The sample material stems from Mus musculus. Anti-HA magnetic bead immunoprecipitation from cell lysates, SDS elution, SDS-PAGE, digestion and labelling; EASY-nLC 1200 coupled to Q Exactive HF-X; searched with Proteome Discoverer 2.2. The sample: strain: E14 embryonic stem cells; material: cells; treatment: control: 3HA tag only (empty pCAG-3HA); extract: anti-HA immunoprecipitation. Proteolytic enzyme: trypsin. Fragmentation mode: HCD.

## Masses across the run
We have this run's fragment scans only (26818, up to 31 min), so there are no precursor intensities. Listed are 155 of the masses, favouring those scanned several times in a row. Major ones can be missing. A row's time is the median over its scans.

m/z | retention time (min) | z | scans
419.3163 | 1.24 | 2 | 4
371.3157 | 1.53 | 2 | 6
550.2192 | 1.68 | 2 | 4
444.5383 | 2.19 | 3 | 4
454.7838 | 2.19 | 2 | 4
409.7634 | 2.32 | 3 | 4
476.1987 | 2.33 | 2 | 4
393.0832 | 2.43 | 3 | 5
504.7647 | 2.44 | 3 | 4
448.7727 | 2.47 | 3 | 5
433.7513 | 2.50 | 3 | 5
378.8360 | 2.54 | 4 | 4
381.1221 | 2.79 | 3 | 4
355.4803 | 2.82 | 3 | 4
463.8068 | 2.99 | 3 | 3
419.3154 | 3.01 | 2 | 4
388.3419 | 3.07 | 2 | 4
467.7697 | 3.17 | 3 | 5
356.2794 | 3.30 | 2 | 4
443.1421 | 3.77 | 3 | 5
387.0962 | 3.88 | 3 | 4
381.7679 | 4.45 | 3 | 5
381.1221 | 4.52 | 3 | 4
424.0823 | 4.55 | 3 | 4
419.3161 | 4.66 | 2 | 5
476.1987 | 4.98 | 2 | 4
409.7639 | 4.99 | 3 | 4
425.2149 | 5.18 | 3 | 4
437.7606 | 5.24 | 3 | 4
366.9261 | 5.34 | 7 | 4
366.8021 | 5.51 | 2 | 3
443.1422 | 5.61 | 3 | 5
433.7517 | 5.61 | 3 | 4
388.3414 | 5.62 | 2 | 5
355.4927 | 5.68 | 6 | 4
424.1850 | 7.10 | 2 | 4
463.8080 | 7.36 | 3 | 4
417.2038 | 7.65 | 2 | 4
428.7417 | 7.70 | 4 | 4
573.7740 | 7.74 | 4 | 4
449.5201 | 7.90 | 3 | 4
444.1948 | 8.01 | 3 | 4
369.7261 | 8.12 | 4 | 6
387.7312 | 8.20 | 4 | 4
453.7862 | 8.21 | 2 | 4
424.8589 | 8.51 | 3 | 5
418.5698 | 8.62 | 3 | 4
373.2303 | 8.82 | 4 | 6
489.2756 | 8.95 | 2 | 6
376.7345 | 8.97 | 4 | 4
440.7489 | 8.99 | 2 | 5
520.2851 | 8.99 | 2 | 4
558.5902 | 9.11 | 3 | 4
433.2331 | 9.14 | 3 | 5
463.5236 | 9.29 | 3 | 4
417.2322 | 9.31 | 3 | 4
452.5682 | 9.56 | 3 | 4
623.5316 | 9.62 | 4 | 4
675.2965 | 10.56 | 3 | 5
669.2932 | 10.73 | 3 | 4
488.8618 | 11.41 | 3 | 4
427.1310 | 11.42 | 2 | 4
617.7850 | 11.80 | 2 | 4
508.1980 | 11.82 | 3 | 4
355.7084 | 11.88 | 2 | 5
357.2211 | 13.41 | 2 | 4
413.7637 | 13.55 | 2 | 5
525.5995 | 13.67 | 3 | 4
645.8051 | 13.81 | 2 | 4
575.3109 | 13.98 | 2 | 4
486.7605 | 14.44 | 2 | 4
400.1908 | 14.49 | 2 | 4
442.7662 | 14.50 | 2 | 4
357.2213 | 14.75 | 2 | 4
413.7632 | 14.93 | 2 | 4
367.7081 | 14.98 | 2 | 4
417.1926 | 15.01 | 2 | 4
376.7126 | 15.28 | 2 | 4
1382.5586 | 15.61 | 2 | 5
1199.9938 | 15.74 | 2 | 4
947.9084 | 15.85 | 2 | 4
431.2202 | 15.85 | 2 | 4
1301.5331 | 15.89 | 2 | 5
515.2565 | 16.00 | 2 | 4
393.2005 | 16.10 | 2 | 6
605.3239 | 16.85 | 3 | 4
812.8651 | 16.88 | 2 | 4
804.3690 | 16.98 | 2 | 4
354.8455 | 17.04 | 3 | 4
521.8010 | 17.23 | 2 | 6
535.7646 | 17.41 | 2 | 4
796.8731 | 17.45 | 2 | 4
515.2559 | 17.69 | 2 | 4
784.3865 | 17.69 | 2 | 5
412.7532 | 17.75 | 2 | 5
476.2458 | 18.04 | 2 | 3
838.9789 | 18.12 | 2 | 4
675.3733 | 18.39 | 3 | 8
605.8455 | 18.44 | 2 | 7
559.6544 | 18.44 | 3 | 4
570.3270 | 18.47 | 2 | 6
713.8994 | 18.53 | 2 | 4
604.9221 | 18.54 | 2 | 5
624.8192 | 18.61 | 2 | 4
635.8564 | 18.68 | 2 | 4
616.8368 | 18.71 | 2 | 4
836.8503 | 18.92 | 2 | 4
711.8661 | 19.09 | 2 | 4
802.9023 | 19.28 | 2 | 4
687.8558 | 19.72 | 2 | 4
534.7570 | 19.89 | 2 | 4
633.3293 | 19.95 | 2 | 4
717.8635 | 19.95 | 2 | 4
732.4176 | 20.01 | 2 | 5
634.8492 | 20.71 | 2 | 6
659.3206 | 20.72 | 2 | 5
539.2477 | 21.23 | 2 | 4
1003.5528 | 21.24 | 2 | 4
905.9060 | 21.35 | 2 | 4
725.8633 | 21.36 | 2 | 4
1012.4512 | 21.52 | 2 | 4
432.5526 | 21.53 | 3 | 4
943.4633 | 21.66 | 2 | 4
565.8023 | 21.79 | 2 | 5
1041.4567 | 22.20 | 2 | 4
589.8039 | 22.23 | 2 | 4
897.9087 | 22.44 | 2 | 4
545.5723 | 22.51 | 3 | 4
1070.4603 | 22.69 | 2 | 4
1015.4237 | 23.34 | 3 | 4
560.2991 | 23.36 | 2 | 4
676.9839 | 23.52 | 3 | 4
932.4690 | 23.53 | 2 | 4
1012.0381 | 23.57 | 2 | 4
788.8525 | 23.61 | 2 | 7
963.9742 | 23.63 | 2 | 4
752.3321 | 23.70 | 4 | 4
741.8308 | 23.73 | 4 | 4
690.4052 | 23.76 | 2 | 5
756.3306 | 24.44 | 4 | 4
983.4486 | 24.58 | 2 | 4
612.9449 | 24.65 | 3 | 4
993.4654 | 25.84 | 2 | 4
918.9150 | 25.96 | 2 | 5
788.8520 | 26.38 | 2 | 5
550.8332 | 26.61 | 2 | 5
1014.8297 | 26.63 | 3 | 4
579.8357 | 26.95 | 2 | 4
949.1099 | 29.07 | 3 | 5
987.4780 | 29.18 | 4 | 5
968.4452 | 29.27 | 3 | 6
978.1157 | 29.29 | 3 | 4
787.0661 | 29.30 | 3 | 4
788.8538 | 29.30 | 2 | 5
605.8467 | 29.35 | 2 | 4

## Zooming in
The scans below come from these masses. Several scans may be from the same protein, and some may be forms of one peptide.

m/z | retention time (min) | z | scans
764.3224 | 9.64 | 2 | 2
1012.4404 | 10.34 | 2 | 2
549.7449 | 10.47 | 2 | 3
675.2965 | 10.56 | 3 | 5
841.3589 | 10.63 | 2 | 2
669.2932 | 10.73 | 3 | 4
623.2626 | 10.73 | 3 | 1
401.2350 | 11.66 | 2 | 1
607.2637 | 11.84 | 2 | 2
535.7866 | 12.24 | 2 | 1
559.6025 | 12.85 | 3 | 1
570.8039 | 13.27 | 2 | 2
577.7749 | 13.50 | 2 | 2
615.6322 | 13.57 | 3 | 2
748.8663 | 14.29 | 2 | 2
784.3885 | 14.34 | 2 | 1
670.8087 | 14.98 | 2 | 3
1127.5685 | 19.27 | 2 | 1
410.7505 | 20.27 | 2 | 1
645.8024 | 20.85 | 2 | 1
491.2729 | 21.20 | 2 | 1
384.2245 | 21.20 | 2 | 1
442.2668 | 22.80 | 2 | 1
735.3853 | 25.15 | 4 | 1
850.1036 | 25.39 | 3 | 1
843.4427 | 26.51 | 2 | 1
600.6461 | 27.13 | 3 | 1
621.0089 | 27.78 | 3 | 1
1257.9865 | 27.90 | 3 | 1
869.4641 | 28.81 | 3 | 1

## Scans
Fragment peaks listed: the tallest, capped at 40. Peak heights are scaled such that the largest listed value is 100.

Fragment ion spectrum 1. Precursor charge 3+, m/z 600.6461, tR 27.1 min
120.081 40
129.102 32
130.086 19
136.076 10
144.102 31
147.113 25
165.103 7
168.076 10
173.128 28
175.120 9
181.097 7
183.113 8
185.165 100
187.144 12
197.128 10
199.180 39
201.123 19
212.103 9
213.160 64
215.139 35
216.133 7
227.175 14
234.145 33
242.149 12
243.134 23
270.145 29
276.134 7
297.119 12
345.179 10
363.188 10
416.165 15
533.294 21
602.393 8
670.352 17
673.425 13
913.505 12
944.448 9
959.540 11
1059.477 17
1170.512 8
Peak labels: 147.11: y1, 234.15: y2, 363.19: y3, 533.29: y5, 670.35: y6, 944.45: y8, 1059.48: y9, 213.16: b2, 129.10: y1-H2O, 130.09: y1-NH3, 216.13: y2-H2O, 345.18: y3-H2O, 1170.51: y10-NH3, 185.17: a2, 173.13: IS-CO internal, 183.11: IS-H2O internal, 199.18: LI-CO internal, 201.12: IS internal, 215.14: IE-CO internal, 227.18: LI internal, 242.15: LQ internal, 243.13: IE internal
ID: VLISSLQDC[+58.0055]LHGIESK [90%]
Source protein: Cleavage and polyadenylation specificity factor subunit 6 (Cpsf6, Q6NVF9)

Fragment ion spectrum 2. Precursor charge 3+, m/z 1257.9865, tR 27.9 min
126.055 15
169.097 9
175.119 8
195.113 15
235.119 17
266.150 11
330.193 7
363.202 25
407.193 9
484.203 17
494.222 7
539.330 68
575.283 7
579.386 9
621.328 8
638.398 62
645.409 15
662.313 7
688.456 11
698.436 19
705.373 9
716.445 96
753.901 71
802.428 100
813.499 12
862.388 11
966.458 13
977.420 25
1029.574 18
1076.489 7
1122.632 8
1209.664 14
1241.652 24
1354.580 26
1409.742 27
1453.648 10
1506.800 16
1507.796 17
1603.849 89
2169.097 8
Peak labels: 175.12: y1, 539.33: y5, 638.40: y6, 1029.57: y9, 1241.65: y11, 621.33: y11++, 1409.74: y13, 705.37: y13++, 1506.80: y14, 753.90: y14++, 1603.85: y15, 802.43: y15++, 235.12: b2, 645.41: b6, 716.45: b7, 813.50: b8, 1122.63: b11, 1209.66: b12, 2169.10: b21, 330.19: b3-H2O, 698.44: b7-H2O, 688.46: a7, 169.10: AP internal, 195.11: PP internal, 266.15: APP internal, 363.20: APPP internal, 407.19: PPPD internal, 484.20: PAAED internal, 494.22: PPPDS internal, 575.28: PPPAPD internal, 579.39: PLILAA internal, 1507.80: y14 iso1
ID: HPLILAAPPPDSPAAEDVYDVPPPAPDLYDVPPGLR [90%]
Source protein: Breast cancer anti-estrogen resistance protein 1 (Bcar1, Q61140)

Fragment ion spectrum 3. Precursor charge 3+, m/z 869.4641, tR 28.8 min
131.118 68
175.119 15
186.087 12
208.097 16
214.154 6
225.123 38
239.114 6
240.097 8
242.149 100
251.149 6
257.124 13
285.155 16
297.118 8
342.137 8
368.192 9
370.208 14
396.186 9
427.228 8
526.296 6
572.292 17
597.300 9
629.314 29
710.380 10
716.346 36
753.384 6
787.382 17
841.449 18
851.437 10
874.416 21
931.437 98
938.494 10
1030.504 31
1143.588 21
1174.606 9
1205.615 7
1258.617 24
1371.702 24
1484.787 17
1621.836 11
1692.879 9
Peak labels: 175.12: y1, 572.29: y5, 629.31: y6, 716.35: y7, 787.38: y8, 874.42: y9, 931.44: y10, 1030.50: y11, 1143.59: y12, 1258.62: y13, 1371.70: y14, 1484.79: y15, 1621.84: y16, 1692.88: y17, 242.15: b2, 370.21: b3, 427.23: b4, 526.30: b5, 938.49: y19-NH3++, 1174.61: y24-NH3++, 225.12: b2-NH3, 214.15: a2, 186.09: QG internal, 251.15: HL internal, 257.12: QQ internal, 285.16: QGV internal
ID: LQQGVSTTVAHLLDLVGSASGPGGWR [99%]
Source protein: Breast cancer anti-estrogen resistance protein 1 (Bcar1, Q61140)

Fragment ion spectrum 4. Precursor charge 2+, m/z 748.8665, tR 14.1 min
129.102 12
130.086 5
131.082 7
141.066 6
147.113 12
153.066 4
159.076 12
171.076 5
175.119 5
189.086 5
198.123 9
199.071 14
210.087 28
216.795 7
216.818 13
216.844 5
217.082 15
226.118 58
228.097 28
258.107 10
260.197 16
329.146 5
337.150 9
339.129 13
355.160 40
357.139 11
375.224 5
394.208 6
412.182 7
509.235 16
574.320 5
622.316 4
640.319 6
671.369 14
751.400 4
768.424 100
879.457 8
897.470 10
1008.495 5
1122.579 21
Peak labels: 147.11: y1, 260.20: y2, 375.22: y3, 574.32: y5, 671.37: y6, 768.42: y7, 897.47: y8, 1122.58: y10, 159.08: b2, 129.10: y1-H2O, 130.09: y1-NH3, 751.40: y7-NH3, 879.46: y8-H2O, 1008.50: y9-NH3, 141.07: b2-H2O, 228.10: b3-H2O, 357.14: b4-H2O, 131.08: a2, 171.08: TS-H2O internal, 189.09: TS internal, 198.12: PQ-CO internal, 199.07: SE-H2O internal, 217.08: SE internal, 226.12: PQ internal, 258.11: QE internal, 337.15: EPQ-H2O internal, 355.16: EPQ internal, 394.21: PPAQ internal, 412.18: PAQD internal, 509.24: PPAQD internal, 622.32: PPAQDL internal
ID: GTSEPQEPPAQDLK [99%]
Source protein: Breast cancer anti-estrogen resistance protein 1 (Bcar1, Q61140)

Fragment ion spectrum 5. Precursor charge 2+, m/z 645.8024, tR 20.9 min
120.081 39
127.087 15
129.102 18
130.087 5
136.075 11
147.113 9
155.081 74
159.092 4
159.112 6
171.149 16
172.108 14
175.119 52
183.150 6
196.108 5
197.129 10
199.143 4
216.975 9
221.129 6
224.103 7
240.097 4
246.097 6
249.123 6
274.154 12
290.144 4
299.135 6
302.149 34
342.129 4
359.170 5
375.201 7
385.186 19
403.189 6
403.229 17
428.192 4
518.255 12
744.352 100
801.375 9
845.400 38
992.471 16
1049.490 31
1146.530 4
Peak labels: 175.12: y1, 290.14: y2, 403.23: y3, 518.26: y4, 744.35: y6, 845.40: y7, 992.47: y8, 1049.49: y9, 1146.53: y10, 299.14: b4, 224.10: b3-H2O, 428.19: b5-H2O, 127.09: PG-CO internal, 155.08: PG internal, 221.13: FT-CO internal, 249.12: FT internal, 302.15: PGF internal, 342.13: PED internal, 120.08: immonium F
ID: GSPGFTPEDLDR [99%]
Source protein: Breast cancer anti-estrogen resistance protein 1 (Bcar1, Q61140)

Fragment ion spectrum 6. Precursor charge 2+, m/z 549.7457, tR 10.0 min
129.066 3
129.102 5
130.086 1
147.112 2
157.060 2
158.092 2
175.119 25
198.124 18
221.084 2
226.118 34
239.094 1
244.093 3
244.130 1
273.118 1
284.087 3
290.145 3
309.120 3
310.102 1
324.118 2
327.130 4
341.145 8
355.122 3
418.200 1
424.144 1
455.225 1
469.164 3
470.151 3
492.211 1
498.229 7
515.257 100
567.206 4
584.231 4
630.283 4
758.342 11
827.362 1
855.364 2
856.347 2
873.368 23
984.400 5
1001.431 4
Peak labels: 175.12: y1, 290.15: y2, 418.20: y3, 515.26: y4, 630.28: y5, 758.34: y7, 873.37: y8, 1001.43: y9, 226.12: b2, 341.15: b3, 584.23: b6, 158.09: y1-NH3, 273.12: y2-NH3, 498.23: y4-NH3, 855.36: y8-H2O, 856.35: y8-NH3, 984.40: y9-NH3, 492.21: y9-H2O++, 324.12: b3-NH3, 567.21: b6-NH3, 198.12: a2, 129.07: GA internal, 244.09: QD internal
ID: PQDGADPQDR [99%]
Source protein: Germ cell nuclear acidic protein (Gcna, A0A1D9BZF0)

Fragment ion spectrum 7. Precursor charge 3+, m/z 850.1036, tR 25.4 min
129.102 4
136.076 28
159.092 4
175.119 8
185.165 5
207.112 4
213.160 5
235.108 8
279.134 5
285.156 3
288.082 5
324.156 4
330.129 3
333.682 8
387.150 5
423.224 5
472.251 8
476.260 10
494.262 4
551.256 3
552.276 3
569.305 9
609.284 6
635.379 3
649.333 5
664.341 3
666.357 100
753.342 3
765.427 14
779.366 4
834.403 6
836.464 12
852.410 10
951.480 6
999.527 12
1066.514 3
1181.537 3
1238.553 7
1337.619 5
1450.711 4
Peak labels: 175.12: y1, 472.25: y4, 569.31: y5, 285.16: y5++, 666.36: y6, 333.68: y6++, 765.43: y7, 836.46: y8, 999.53: y9, 213.16: b2, 635.38: b6, 1450.71: b15, 552.28: y5-NH3, 649.33: y6-NH3, 185.17: a2, 207.11: YA-CO internal, 235.11: YA internal, 288.08: DDG internal, 324.16: PPE internal, 330.13: VDD internal, 387.15: VDDG internal, 423.22: PPEV internal, 494.26: PPEVA internal, 609.28: PPEVAD internal, 136.08: immonium Y
ID: VLPPEVADGSVVDDGVYAVPPPAER [90%]
Source protein: Breast cancer anti-estrogen resistance protein 1 (Bcar1, Q61140)

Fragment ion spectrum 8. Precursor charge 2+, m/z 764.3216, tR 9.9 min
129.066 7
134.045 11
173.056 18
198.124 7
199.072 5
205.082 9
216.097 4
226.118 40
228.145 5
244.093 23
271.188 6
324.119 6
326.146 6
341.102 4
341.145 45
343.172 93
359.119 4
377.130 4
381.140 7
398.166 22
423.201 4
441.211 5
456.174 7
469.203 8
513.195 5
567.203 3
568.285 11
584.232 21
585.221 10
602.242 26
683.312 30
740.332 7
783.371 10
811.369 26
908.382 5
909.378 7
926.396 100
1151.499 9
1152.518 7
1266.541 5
Peak labels: 134.05: y1, 205.08: y2, 377.13: y4, 602.24: y6, 228.15: b2, 343.17: b3, 568.29: b5, 683.31: b6, 740.33: b7, 811.37: b8, 926.40: b9, 1151.50: b11, 1266.54: b12, 244.09: y3-H2O, 359.12: y4-H2O, 584.23: y6-H2O, 585.22: y6-NH3, 326.15: b3-NH3, 423.20: b4-NH3, 908.38: b9-H2O, 909.38: b9-NH3, 783.37: a8, 129.07: GA internal, 173.06: DG internal, 198.12: PQ-CO internal, 226.12: PQ internal, 341.15: DPQ internal, 398.17: PQDG internal, 456.17: DPQD internal, 469.20: PQDGA internal
ID: RADPQDGADPQDGAD [99%]
Source protein: Germ cell nuclear acidic protein (Gcna, A0A1D9BZF0)

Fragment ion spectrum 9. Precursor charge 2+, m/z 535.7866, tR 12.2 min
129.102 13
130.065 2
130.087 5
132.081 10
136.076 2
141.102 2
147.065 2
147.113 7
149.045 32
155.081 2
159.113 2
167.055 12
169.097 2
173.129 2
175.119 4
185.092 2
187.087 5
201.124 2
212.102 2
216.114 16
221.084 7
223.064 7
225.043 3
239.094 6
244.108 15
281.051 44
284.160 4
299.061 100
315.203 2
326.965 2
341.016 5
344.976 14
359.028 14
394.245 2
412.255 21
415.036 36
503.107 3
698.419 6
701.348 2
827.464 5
Peak labels: 147.11: y1, 315.20: y3, 412.26: y4, 698.42: y7, 827.46: y8, 244.11: b2, 129.10: y1-H2O, 130.09: y1-NH3, 201.12: y2-NH3, 394.25: y4-H2O, 216.11: a2
ID: GWEGTKPPAK [99%]
Source protein: Breast cancer anti-estrogen resistance protein 1 (Bcar1, Q61140)

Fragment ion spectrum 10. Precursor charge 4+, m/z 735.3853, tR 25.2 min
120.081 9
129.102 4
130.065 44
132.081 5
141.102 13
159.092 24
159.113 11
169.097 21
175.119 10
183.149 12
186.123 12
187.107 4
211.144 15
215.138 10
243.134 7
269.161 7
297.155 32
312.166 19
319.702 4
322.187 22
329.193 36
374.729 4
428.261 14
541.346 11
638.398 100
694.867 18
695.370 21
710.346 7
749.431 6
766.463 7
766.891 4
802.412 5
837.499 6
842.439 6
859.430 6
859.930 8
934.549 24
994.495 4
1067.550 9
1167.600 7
Peak labels: 175.12: y1, 329.19: y3, 428.26: y4, 541.35: y5, 638.40: y6, 319.70: y6++, 766.46: y7, 837.50: y8, 934.55: y9, 243.13: b2, 842.44: b7, 1167.60: b10, 710.35: b12++, 766.89: b13++, 802.41: b14++, 859.43: b15++, 312.17: y3-NH3, 749.43: y7-NH3, 695.37: y13-NH3++, 215.14: a2, 141.10: PA-CO internal, 159.11: VS-CO internal, 169.10: PA internal, 183.15: PI-CO internal, 187.11: VS internal, 211.14: PI internal, 297.16: PAQ internal, 159.09: immonium W, 859.93: b15++ iso1
ID: LEQEVSRPIDHDLANWTPAQPLVPGR [99%]
Source protein: Breast cancer anti-estrogen resistance protein 1 (Bcar1, Q61140)

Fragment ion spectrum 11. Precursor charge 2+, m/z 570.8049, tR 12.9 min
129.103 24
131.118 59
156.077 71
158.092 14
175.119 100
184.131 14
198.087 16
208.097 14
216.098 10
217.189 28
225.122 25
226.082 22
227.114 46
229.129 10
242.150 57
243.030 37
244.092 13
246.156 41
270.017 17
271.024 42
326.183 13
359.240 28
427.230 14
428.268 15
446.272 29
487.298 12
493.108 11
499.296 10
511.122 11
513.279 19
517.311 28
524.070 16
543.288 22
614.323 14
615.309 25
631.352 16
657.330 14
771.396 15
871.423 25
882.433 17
Peak labels: 156.08: y1, 227.11: y2, 326.18: y3, 615.31: y6, 771.40: y8, 242.15: b2, 427.23: b4, 882.43: y9-NH3, 225.12: b2-NH3
ID: LQQGVSTTVAH [99%]
Source protein: Breast cancer anti-estrogen resistance protein 1 (Bcar1, Q61140)

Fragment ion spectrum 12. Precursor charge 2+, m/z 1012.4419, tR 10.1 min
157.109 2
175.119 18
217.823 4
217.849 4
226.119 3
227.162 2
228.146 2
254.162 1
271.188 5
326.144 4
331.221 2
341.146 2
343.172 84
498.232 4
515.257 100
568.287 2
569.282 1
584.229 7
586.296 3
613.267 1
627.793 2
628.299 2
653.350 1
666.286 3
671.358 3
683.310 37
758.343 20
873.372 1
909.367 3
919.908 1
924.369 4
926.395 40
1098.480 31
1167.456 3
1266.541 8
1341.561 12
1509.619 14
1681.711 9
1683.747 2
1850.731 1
Relative to scan 8, this peptide measures about 496.24 Da heavier. Recurring here: scan 8's b2, b3, b5, b6, b9 and b12. Moved by the same mass: that scan's y4 to 873.37 (y8 here), y6 to 1098.48 (y10 here).
Peak labels: 175.12: y1, 515.26: y4, 758.34: y7, 873.37: y8, 1098.48: y10, 1341.56: y13, 1681.71: y16, 228.15: b2, 343.17: b3, 568.29: b5, 683.31: b6, 926.40: b9, 1266.54: b12, 1509.62: b15, 157.11: y1-H2O, 498.23: y4-NH3, 1850.73: y18-NH3, 326.14: b3-NH3, 666.29: b6-NH3, 909.37: b9-NH3, 226.12: PQ internal, 341.15: DPQ internal, 584.23: PQDGAD internal
ID: RADPQDGADPQDGADPQDR [99%]
Source protein: Germ cell nuclear acidic protein (Gcna, A0A1D9BZF0)

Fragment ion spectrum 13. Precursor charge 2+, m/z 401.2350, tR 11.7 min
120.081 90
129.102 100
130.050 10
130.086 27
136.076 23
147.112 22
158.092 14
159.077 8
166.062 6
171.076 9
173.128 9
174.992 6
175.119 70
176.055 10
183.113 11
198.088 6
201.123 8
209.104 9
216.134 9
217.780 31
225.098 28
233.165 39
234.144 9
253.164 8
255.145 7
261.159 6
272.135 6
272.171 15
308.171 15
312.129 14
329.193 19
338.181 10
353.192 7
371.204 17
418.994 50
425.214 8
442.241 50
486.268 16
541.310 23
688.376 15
Peak labels: 147.11: y1, 234.14: y2, 371.20: y3, 442.24: y4, 541.31: y5, 688.38: y6, 261.16: b2, 129.10: y1-H2O, 130.09: y1-NH3, 216.13: y2-H2O, 353.19: y3-H2O, 425.21: y4-NH3, 233.17: a2, 308.17: VAH internal, 120.08: immonium F
ID: IFVAHSK [99%]
Source protein: Breast cancer anti-estrogen resistance protein 1 (Bcar1, Q61140) (or a close relative)

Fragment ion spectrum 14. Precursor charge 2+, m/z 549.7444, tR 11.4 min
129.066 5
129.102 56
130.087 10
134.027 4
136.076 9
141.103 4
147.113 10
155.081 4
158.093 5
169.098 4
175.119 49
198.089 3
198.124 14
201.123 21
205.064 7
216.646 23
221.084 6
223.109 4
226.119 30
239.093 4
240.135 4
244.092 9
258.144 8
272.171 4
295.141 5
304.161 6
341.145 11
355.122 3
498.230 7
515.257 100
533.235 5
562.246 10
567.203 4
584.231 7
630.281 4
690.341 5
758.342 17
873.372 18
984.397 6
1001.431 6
The same precursor as scan 6. Shared peaks include scan 6's b3, b6, y1, y4, y5, y7, y8 and y9.
Peak labels: 175.12: y1, 515.26: y4, 630.28: y5, 758.34: y7, 873.37: y8, 1001.43: y9, 226.12: b2, 341.15: b3, 584.23: b6, 158.09: y1-NH3, 498.23: y4-NH3, 984.40: y9-NH3, 567.20: b6-NH3, 198.12: a2, 129.07: GA internal, 244.09: QD internal
ID: PQDGADPQDR [99%]
Source protein: Germ cell nuclear acidic protein (Gcna, A0A1D9BZF0)

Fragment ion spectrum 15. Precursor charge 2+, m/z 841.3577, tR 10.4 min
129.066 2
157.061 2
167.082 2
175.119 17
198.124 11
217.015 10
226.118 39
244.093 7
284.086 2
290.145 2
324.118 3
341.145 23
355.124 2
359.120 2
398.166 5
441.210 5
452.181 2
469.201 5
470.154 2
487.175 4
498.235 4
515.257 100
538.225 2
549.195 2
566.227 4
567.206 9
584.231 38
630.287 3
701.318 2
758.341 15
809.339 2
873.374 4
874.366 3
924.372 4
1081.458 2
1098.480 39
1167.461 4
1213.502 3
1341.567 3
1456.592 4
Against scan 12, the neutral mass is about 342.17 Da lighter. Recurring here: that scan's y1, y4, y7, y8, y10 and y13. Moved by the same mass: scan 12's b5 to 226.12 (b2 here), b6 to 341.15 (b3 here), b9 to 584.23 (b6 here), b12 to 924.37 (b9 here), b15 to 1167.46 (b12 here).
Peak labels: 175.12: y1, 290.15: y2, 515.26: y4, 630.29: y5, 701.32: y6, 758.34: y7, 873.37: y8, 1098.48: y10, 1213.50: y11, 1341.57: y13, 1456.59: y14, 226.12: b2, 341.15: b3, 398.17: b4, 469.20: b5, 584.23: b6, 809.34: b8, 924.37: b9, 1167.46: b12, 498.24: y4-NH3, 1081.46: y10-NH3, 324.12: b3-NH3, 452.18: b5-NH3, 567.21: b6-NH3, 198.12: a2, 441.21: a5, 129.07: GA internal, 244.09: QD internal, 359.12: DGAD internal
ID: PQDGADPQDGADPQDR [99%]
Source protein: Germ cell nuclear acidic protein (Gcna, A0A1D9BZF0)

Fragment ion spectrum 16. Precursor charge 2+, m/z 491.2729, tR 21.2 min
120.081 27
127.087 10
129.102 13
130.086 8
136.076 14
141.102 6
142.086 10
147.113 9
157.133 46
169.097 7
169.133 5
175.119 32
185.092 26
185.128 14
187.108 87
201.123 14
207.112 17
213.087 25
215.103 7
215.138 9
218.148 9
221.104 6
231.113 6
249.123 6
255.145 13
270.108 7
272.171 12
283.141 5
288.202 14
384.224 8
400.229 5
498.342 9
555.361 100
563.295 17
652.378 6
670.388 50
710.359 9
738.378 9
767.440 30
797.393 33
Peak labels: 175.12: y1, 288.20: y2, 498.34: y4, 555.36: y5, 670.39: y6, 767.44: y7, 384.22: y7++, 215.10: b2, 652.38: y6-H2O, 187.11: a2, 185.09: PD-CO internal, 213.09: PD internal, 270.11: PDG internal
ID: DVPDGPLLR [99%]
Source protein: Breast cancer anti-estrogen resistance protein 1 (Bcar1, Q61140)

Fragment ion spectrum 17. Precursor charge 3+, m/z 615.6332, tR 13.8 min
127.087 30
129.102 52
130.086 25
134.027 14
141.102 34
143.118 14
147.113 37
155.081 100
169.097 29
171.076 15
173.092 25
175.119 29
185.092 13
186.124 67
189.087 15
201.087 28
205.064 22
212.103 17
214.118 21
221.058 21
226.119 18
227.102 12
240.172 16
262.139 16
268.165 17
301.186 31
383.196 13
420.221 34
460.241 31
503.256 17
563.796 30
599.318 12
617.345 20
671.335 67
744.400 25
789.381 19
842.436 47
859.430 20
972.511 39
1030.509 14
Peak labels: 147.11: y1, 262.14: y2, 460.24: y4, 671.34: y6, 169.10: b2, 226.12: b3, 129.10: y1-H2O, 130.09: y1-NH3, 173.09: y3-H2O++, 141.10: a2, 212.10: GPG internal
ID: APGPGPEGSSSLHPNPTDK [90%]
Source protein: Breast cancer anti-estrogen resistance protein 1 (Bcar1, Q61140)

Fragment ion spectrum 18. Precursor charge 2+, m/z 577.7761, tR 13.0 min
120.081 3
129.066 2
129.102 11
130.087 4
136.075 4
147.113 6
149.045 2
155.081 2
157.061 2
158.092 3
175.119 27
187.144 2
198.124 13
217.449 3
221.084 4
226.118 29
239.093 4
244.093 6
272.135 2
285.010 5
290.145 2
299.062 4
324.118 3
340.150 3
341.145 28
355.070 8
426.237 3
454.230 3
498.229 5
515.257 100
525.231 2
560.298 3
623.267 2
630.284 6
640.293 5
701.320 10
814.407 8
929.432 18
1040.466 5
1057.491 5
Peak labels: 175.12: y1, 290.15: y2, 515.26: y4, 630.28: y5, 701.32: y6, 814.41: y7, 929.43: y8, 1057.49: y9, 226.12: b2, 341.15: b3, 454.23: b4, 640.29: b6, 158.09: y1-NH3, 272.14: y2-H2O, 498.23: y4-NH3, 1040.47: y9-NH3, 324.12: b3-NH3, 623.27: b6-NH3, 198.12: a2, 426.24: a4, 244.09: QD internal
ID: PQDLADPQDR [99%]
Source protein: Germ cell nuclear acidic protein (Gcna, A0A1D9BZF0)

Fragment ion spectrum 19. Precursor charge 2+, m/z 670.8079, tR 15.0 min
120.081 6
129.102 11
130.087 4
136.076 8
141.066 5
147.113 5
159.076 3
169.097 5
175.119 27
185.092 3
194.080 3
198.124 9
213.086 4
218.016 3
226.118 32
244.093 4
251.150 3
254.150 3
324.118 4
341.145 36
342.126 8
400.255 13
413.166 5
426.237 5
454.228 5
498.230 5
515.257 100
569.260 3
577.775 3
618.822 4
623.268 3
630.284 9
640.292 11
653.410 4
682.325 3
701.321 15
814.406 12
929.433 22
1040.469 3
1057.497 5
Relative to scan 18, the neutral mass is about 186.06 Da heavier. Recurring here: scan 18's y1, y4, y5, y6, y7, y8 and y9. Shifted by that mass: that scan's b4 to 640.29 (b6 here).
Peak labels: 175.12: y1, 515.26: y4, 630.28: y5, 701.32: y6, 814.41: y7, 929.43: y8, 1057.50: y9, 577.78: y10++, 640.29: b6, 498.23: y4-NH3, 1040.47: y9-NH3, 569.26: y10-NH3++, 623.27: b6-NH3, 159.08: a2, 185.09: DP-CO internal, 198.12: PQ-CO internal, 213.09: DP internal, 226.12: PQ internal, 244.09: QD internal, 341.15: DPQ internal, 454.23: PQDL internal
ID: ADPQDLADPQDR [99%]
Source protein: Germ cell nuclear acidic protein (Gcna, A0A1D9BZF0)

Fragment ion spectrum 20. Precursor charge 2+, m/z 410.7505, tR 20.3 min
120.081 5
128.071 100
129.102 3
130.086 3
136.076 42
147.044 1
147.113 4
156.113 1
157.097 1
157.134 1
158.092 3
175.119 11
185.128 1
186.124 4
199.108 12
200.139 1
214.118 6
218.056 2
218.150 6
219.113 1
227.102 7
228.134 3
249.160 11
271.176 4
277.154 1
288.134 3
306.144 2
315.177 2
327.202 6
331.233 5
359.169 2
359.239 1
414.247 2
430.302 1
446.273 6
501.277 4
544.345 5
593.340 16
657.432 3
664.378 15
Peak labels: 147.11: y1, 218.15: y2, 331.23: y3, 430.30: y4, 544.35: y5, 657.43: y6, 277.15: b2, 129.10: y1-H2O, 130.09: y1-NH3, 200.14: y2-H2O, 249.16: a2, 327.20: LNV internal, 136.08: immonium Y
ID: YLNVLAK [99%]
Source protein: a variant or close relative of Breast cancer anti-estrogen resistance protein 1 (Bcar1, Q61140)

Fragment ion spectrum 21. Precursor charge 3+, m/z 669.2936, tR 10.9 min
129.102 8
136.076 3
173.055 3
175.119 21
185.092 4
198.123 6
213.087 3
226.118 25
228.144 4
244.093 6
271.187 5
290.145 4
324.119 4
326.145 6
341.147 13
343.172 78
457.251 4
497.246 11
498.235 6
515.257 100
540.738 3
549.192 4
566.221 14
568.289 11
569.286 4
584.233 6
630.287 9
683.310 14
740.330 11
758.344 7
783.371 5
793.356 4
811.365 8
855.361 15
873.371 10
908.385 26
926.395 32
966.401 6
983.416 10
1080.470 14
Against scan 12, this peptide measures about 18.01 Da lighter. The peaks in common include that scan's b2, b3, b5, b6, b9, y1, y4 and y7. Shifted by that mass: scan 12's y8 to 855.36, y10 to 1080.47.
Peak labels: 175.12: y1, 290.15: y2, 515.26: y4, 630.29: y5, 758.34: y7, 855.36: y8, 983.42: y9, 1080.47: y10, 540.74: y10++, 228.14: b2, 343.17: b3, 568.29: b5, 683.31: b6, 740.33: b7, 811.37: b8, 926.40: b9, 497.25: y4-H2O, 498.24: y4-NH3, 326.15: b3-NH3, 793.36: b8-H2O, 908.39: b9-H2O, 783.37: a8, 173.06: DG internal, 185.09: DP-CO internal, 198.12: PQ-CO internal, 213.09: DP internal, 226.12: PQ internal, 244.09: QD internal, 341.15: DPQ internal, 566.22: PQD[-18.0106]GAD internal, 584.23: PQDGAD internal
ID: RADPQDGADPQD[-18.0106]GADPQDR [85%]
Source protein: Germ cell nuclear acidic protein (Gcna, A0A1D9BZF0)

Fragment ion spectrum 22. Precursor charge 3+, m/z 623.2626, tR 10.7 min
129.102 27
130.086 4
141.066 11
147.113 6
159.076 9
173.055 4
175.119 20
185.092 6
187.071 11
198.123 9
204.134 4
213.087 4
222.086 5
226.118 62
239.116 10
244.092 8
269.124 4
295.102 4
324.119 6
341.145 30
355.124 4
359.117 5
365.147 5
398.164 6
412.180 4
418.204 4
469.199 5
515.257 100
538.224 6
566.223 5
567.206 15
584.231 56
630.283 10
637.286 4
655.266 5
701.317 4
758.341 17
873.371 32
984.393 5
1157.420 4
Relative to scan 12, this peptide measures about 156.10 Da lighter. Shared peaks include that scan's y1, y4, y7 and y8. Moved by the same mass: scan 12's b3 to 187.07 (b2 here), b5 to 412.18 (b4 here).
Peak labels: 175.12: y1, 418.20: y3, 515.26: y4, 630.28: y5, 701.32: y6, 758.34: y7, 873.37: y8, 187.07: b2, 412.18: b4, 584.23: b6, 655.27: b7, 984.39: y9-NH3, 566.22: b6-H2O, 567.21: b6-NH3, 159.08: a2, 173.06: DG internal, 185.09: DP-CO internal, 198.12: PQ-CO internal, 213.09: DP internal, 226.12: PQ internal, 244.09: QD internal, 341.15: DPQ internal, 359.12: DGAD internal, 398.16: PQDG internal
ID: ADPQDGADPQDGADPQDR [99%]
Source protein: Germ cell nuclear acidic protein (Gcna, A0A1D9BZF0)

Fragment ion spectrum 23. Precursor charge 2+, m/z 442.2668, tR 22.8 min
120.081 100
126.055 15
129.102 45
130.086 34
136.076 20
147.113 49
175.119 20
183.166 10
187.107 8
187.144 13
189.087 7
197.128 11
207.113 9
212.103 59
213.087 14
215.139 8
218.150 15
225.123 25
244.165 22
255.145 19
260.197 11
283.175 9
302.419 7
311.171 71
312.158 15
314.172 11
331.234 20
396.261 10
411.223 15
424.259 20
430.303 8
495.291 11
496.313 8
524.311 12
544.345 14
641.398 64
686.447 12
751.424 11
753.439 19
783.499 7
Peak labels: 147.11: y1, 218.15: y2, 331.23: y3, 430.30: y4, 544.35: y5, 641.40: y6, 129.10: y1-H2O, 130.09: y1-NH3, 225.12: b2-H2O, 215.14: a2, 311.17: VPN internal, 495.29: PNVLA internal
ID: [+42.0106]-TVPNVLAK [99%]
Source protein: Breast cancer anti-estrogen resistance protein 1 (Bcar1, Q61140)

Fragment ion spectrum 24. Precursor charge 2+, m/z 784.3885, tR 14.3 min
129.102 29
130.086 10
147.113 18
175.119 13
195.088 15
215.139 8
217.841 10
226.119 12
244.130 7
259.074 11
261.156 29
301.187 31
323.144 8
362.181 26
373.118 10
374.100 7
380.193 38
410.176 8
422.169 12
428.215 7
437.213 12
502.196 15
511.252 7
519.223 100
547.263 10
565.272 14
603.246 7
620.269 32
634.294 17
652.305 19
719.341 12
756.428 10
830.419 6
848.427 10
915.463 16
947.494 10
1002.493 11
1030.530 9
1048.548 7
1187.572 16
Peak labels: 147.11: y1, 261.16: y2, 422.17: y3, 519.22: y4, 620.27: y5, 719.34: y6, 915.46: y8, 1002.49: y9, 1187.57: y11, 380.19: b3, 437.21: b4, 565.27: b5, 652.31: b6, 848.43: b8, 947.49: b9, 1048.55: b10, 129.10: y1-H2O, 130.09: y1-NH3, 244.13: y2-NH3, 502.20: y4-NH3, 603.25: y5-NH3, 362.18: b3-H2O, 547.26: b5-H2O, 634.29: b6-H2O, 830.42: b8-H2O, 1030.53: b10-H2O, 215.14: a2, 195.09: HG internal, 259.07: PC[+58.0055] internal, 323.14: HGQ internal, 373.12: PC[+58.0055]N internal, 410.18: HGQS internal
ID: ELHGQSPVVTPC[+58.0055]NK with an M+1 precursor [90%]
Source protein: Cleavage and polyadenylation specificity factor subunit 6 (Cpsf6, Q6NVF9)

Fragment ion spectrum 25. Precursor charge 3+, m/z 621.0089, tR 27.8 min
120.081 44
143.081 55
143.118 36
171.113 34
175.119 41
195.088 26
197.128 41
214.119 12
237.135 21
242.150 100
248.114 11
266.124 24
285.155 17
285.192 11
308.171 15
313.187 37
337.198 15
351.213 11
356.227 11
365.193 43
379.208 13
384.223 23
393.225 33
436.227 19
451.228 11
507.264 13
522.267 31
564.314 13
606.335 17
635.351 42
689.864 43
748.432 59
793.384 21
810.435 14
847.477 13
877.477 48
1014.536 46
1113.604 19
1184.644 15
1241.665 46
Peak labels: 175.12: y1, 393.23: y3, 522.27: y4, 635.35: y5, 748.43: y6, 877.48: y7, 1014.54: y8, 1113.60: y9, 1184.64: y10, 1241.67: y11, 689.86: y12++, 810.44: y15++, 143.08: b2, 242.15: b3, 313.19: b4, 384.22: b5, 847.48: b10, 285.19: a4, 356.23: a5, 143.12: AV-CO internal, 171.11: AV internal, 195.09: HG internal, 237.14: VH internal, 266.12: HGA internal, 308.17: AVH internal, 365.19: AVHG internal, 379.21: AAVH internal, 120.08: immonium F
ID: AAVAAVHGAVHELLEFAR [99%]
Source protein: Breast cancer anti-estrogen resistance protein 1 (Bcar1, Q61140)

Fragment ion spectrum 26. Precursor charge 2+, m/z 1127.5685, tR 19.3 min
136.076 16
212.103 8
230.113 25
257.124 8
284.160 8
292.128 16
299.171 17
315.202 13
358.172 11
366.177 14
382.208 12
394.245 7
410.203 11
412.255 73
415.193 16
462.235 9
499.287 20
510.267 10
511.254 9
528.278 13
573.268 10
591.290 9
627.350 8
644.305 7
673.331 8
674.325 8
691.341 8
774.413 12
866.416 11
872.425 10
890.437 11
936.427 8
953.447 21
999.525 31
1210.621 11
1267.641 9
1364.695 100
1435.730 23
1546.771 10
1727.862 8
Peak labels: 315.20: y3, 412.26: y4, 499.29: y5, 627.35: y6, 774.41: y7, 999.53: y9, 1210.62: y11, 1267.64: y12, 1364.70: y13, 1435.73: y14, 230.11: b2, 358.17: b3, 415.19: b4, 528.28: b5, 691.34: b6, 890.44: b8, 394.25: y4-H2O, 1546.77: y15-NH3, 212.10: b2-H2O, 510.27: b5-H2O, 511.25: b5-NH3, 673.33: b6-H2O, 872.43: b8-H2O, 257.12: QQ internal, 292.13: YQ internal, 299.17: QGL internal, 366.18: PGPN internal, 410.20: QSPP internal, 462.24: QGLY internal, 591.29: PGPNPQ internal, 136.08: immonium Y
ID: TQQGLYQAPGPNPQFQSPPAK [99%]
Source protein: Breast cancer anti-estrogen resistance protein 1 (Bcar1, Q61140)

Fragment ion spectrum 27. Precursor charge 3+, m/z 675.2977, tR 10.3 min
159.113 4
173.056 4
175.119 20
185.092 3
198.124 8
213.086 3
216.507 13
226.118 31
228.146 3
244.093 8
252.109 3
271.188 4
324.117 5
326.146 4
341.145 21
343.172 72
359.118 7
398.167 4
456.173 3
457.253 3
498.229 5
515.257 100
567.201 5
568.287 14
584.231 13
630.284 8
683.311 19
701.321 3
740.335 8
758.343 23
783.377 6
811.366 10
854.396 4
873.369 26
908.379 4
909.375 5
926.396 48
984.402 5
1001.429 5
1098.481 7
The same neutral mass as scan 12, at another charge and at about the same time. Shared peaks include scan 12's b5, b6, b9, y1, y4, y7, y8 and y10.
Peak labels: 175.12: y1, 515.26: y4, 630.28: y5, 701.32: y6, 758.34: y7, 873.37: y8, 1001.43: y9, 1098.48: y10, 228.15: b2, 343.17: b3, 568.29: b5, 683.31: b6, 740.34: b7, 811.37: b8, 926.40: b9, 498.23: y4-NH3, 984.40: y9-NH3, 326.15: b3-NH3, 908.38: b9-H2O, 909.38: b9-NH3, 783.38: a8, 173.06: DG internal, 185.09: DP-CO internal, 198.12: PQ-CO internal, 213.09: DP internal, 226.12: PQ internal, 244.09: QD internal, 341.15: DPQ internal, 359.12: DGAD internal, 398.17: PQDG internal, 456.17: DPQD internal, 584.23: PQDGAD internal
ID: RADPQDGADPQDGADPQDR [99%]
Source protein: Germ cell nuclear acidic protein (Gcna, A0A1D9BZF0)

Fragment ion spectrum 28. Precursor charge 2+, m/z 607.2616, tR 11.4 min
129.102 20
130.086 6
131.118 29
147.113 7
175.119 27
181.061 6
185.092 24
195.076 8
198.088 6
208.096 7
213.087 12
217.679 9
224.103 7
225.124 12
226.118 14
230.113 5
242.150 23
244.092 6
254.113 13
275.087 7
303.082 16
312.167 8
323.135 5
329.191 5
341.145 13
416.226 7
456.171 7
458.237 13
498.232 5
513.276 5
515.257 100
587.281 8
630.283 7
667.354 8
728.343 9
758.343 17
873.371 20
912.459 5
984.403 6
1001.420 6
Against scan 6, this peptide measures about 115.03 Da heavier. Recurring here: scan 6's y1, y4, y5, y7, y8 and y9. Moved by the same mass: scan 6's b2 to 341.15 (b3 here), b3 to 456.17 (b4 here).
Peak labels: 175.12: y1, 515.26: y4, 630.28: y5, 758.34: y7, 873.37: y8, 1001.42: y9, 213.09: b2, 341.15: b3, 456.17: b4, 498.23: y4-NH3, 984.40: y9-NH3, 195.08: b2-H2O, 323.14: b3-H2O, 185.09: a2, 226.12: PQ internal, 244.09: QD internal
ID: DPQDGADPQDR [99%]
Source protein: Germ cell nuclear acidic protein (Gcna, A0A1D9BZF0)

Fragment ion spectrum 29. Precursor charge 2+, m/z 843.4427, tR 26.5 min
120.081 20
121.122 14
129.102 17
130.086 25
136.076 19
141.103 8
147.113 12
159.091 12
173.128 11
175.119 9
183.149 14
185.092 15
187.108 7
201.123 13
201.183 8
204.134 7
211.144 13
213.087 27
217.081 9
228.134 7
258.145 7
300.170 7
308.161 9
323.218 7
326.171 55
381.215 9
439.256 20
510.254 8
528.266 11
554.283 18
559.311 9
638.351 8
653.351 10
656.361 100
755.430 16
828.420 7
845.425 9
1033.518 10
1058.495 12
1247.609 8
Peak labels: 147.11: y1, 559.31: y5, 656.36: y6, 755.43: y7, 1033.52: y9, 1247.61: y11, 213.09: b2, 326.17: b3, 439.26: b4, 554.28: b5, 653.35: b6, 129.10: y1-H2O, 130.09: y1-NH3, 258.15: y2-H2O, 638.35: y6-H2O, 308.16: b3-H2O, 185.09: a2, 183.15: PL-CO internal, 187.11: SV internal, 211.14: PL internal, 381.22: VPPS internal, 510.25: PPSVE internal, 136.08: immonium Y
ID: DPLLDVYDVPPSVEK [90%]
Source protein: Breast cancer anti-estrogen resistance protein 1 (Bcar1, Q61140)

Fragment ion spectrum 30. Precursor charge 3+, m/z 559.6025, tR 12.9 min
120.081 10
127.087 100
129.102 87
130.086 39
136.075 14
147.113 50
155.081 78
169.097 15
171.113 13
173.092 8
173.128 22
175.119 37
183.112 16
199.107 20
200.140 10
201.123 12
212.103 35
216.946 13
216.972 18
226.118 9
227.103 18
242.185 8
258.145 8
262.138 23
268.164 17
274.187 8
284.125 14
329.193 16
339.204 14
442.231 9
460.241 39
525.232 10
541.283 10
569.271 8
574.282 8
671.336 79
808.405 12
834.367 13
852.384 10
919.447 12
Relative to scan 17, this peptide measures about 168.09 Da lighter. Recurring here: that scan's y1, y2, y4 and y6.
Peak labels: 147.11: y1, 262.14: y2, 460.24: y4, 574.28: y5, 671.34: y6, 155.08: b2, 212.10: b3, 129.10: y1-H2O, 130.09: y1-NH3, 173.09: y3-H2O++, 442.23: y4-H2O, 127.09: a2, 171.11: PT-CO internal, 173.13: SL-CO internal, 183.11: SL-H2O internal, 199.11: PT internal, 201.12: SL internal, 227.10: PE internal, 284.13: GPE internal, 525.23: PNPTD internal
ID: GPGPEGSSSLHPNPTDK [99%]
Source protein: Breast cancer anti-estrogen resistance protein 1 (Bcar1, Q61140)

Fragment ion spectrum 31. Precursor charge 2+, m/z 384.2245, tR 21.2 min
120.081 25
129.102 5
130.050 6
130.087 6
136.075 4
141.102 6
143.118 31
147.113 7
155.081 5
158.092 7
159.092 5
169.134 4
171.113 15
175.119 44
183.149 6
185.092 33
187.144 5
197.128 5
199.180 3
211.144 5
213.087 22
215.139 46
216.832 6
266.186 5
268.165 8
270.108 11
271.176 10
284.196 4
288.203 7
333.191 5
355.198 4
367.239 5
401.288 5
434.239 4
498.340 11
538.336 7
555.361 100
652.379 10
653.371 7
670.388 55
Compared with scan 16, the neutral mass is about 214.10 Da lighter. Shared peaks include that scan's y1, y2, y4, y5 and y6.
Peak labels: 175.12: y1, 288.20: y2, 401.29: y3, 498.34: y4, 555.36: y5, 670.39: y6, 213.09: b2, 270.11: b3, 158.09: y1-NH3, 271.18: y2-NH3, 538.34: y5-NH3, 652.38: y6-H2O, 185.09: a2, 155.08: GP internal, 183.15: PL-CO internal, 211.14: PL internal, 268.17: GPL internal
ID: PDGPLLR [99%]
Source protein: Breast cancer anti-estrogen resistance protein 1 (Bcar1, Q61140)

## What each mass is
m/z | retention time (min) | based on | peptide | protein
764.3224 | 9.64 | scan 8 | RADPQDGADPQDGAD | Gcna
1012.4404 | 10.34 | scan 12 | RADPQDGADPQDGADPQDR | Gcna
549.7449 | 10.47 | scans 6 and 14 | PQDGADPQDR | Gcna
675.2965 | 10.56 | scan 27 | RADPQDGADPQDGADPQDR | Gcna
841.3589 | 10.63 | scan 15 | PQDGADPQDGADPQDR | Gcna
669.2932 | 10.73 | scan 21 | RADPQDGADPQD[-18.0106]GADPQDR | Gcna
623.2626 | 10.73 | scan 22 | ADPQDGADPQDGADPQDR | Gcna
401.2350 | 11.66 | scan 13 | IFVAHSK | Bcar1 (or a close relative)
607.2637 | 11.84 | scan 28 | DPQDGADPQDR | Gcna
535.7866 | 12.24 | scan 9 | GWEGTKPPAK | Bcar1
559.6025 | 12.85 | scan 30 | GPGPEGSSSLHPNPTDK | Bcar1
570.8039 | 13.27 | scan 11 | LQQGVSTTVAH | Bcar1
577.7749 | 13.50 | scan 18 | PQDLADPQDR | Gcna
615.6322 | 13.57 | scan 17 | APGPGPEGSSSLHPNPTDK | Bcar1
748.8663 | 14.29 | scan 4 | GTSEPQEPPAQDLK | Bcar1
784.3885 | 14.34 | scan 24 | ELHGQSPVVTPC[+58.0055]NK with an M+1 precursor | Cpsf6
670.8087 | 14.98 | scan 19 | ADPQDLADPQDR | Gcna
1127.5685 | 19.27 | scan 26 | TQQGLYQAPGPNPQFQSPPAK | Bcar1
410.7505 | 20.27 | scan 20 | YLNVLAK | a variant or close relative of Bcar1
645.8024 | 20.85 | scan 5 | GSPGFTPEDLDR | Bcar1
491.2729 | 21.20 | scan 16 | DVPDGPLLR | Bcar1
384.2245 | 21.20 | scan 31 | PDGPLLR | Bcar1
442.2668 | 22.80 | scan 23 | [+42.0106]-TVPNVLAK | Bcar1
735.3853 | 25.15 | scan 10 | LEQEVSRPIDHDLANWTPAQPLVPGR | Bcar1
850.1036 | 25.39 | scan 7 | VLPPEVADGSVVDDGVYAVPPPAER | Bcar1
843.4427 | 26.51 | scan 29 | DPLLDVYDVPPSVEK | Bcar1
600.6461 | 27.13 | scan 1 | VLISSLQDC[+58.0055]LHGIESK | Cpsf6
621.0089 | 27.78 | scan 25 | AAVAAVHGAVHELLEFAR | Bcar1
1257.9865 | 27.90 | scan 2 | HPLILAAPPPDSPAAEDVYDVPPPAPDLYDVPPGLR | Bcar1
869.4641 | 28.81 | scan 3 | LQQGVSTTVAHLLDLVGSASGPGGWR | Bcar1

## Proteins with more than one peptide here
- Scans 1 and 24: 2 peptides of Cleavage and polyadenylation specificity factor subunit 6 (Cpsf6, Q6NVF9). These scans cover residues 148-161 and 468-483 of its 551 residues.
- Scans 2, 3, 4, 5, 7, 9, 10, 11, 13, 16, 17, 20, 23, 25, 26, 29, 30 and 31: 18 peptides of Breast cancer anti-estrogen resistance protein 1 (Bcar1, Q61140) or of its close relatives.
- Scans 6, 8, 12, 14, 15, 18, 19, 21, 22, 27 and 28: 8 peptides of Germ cell nuclear acidic protein (Gcna, A0A1D9BZF0). These scans cover residues 416-446 of its 507 residues.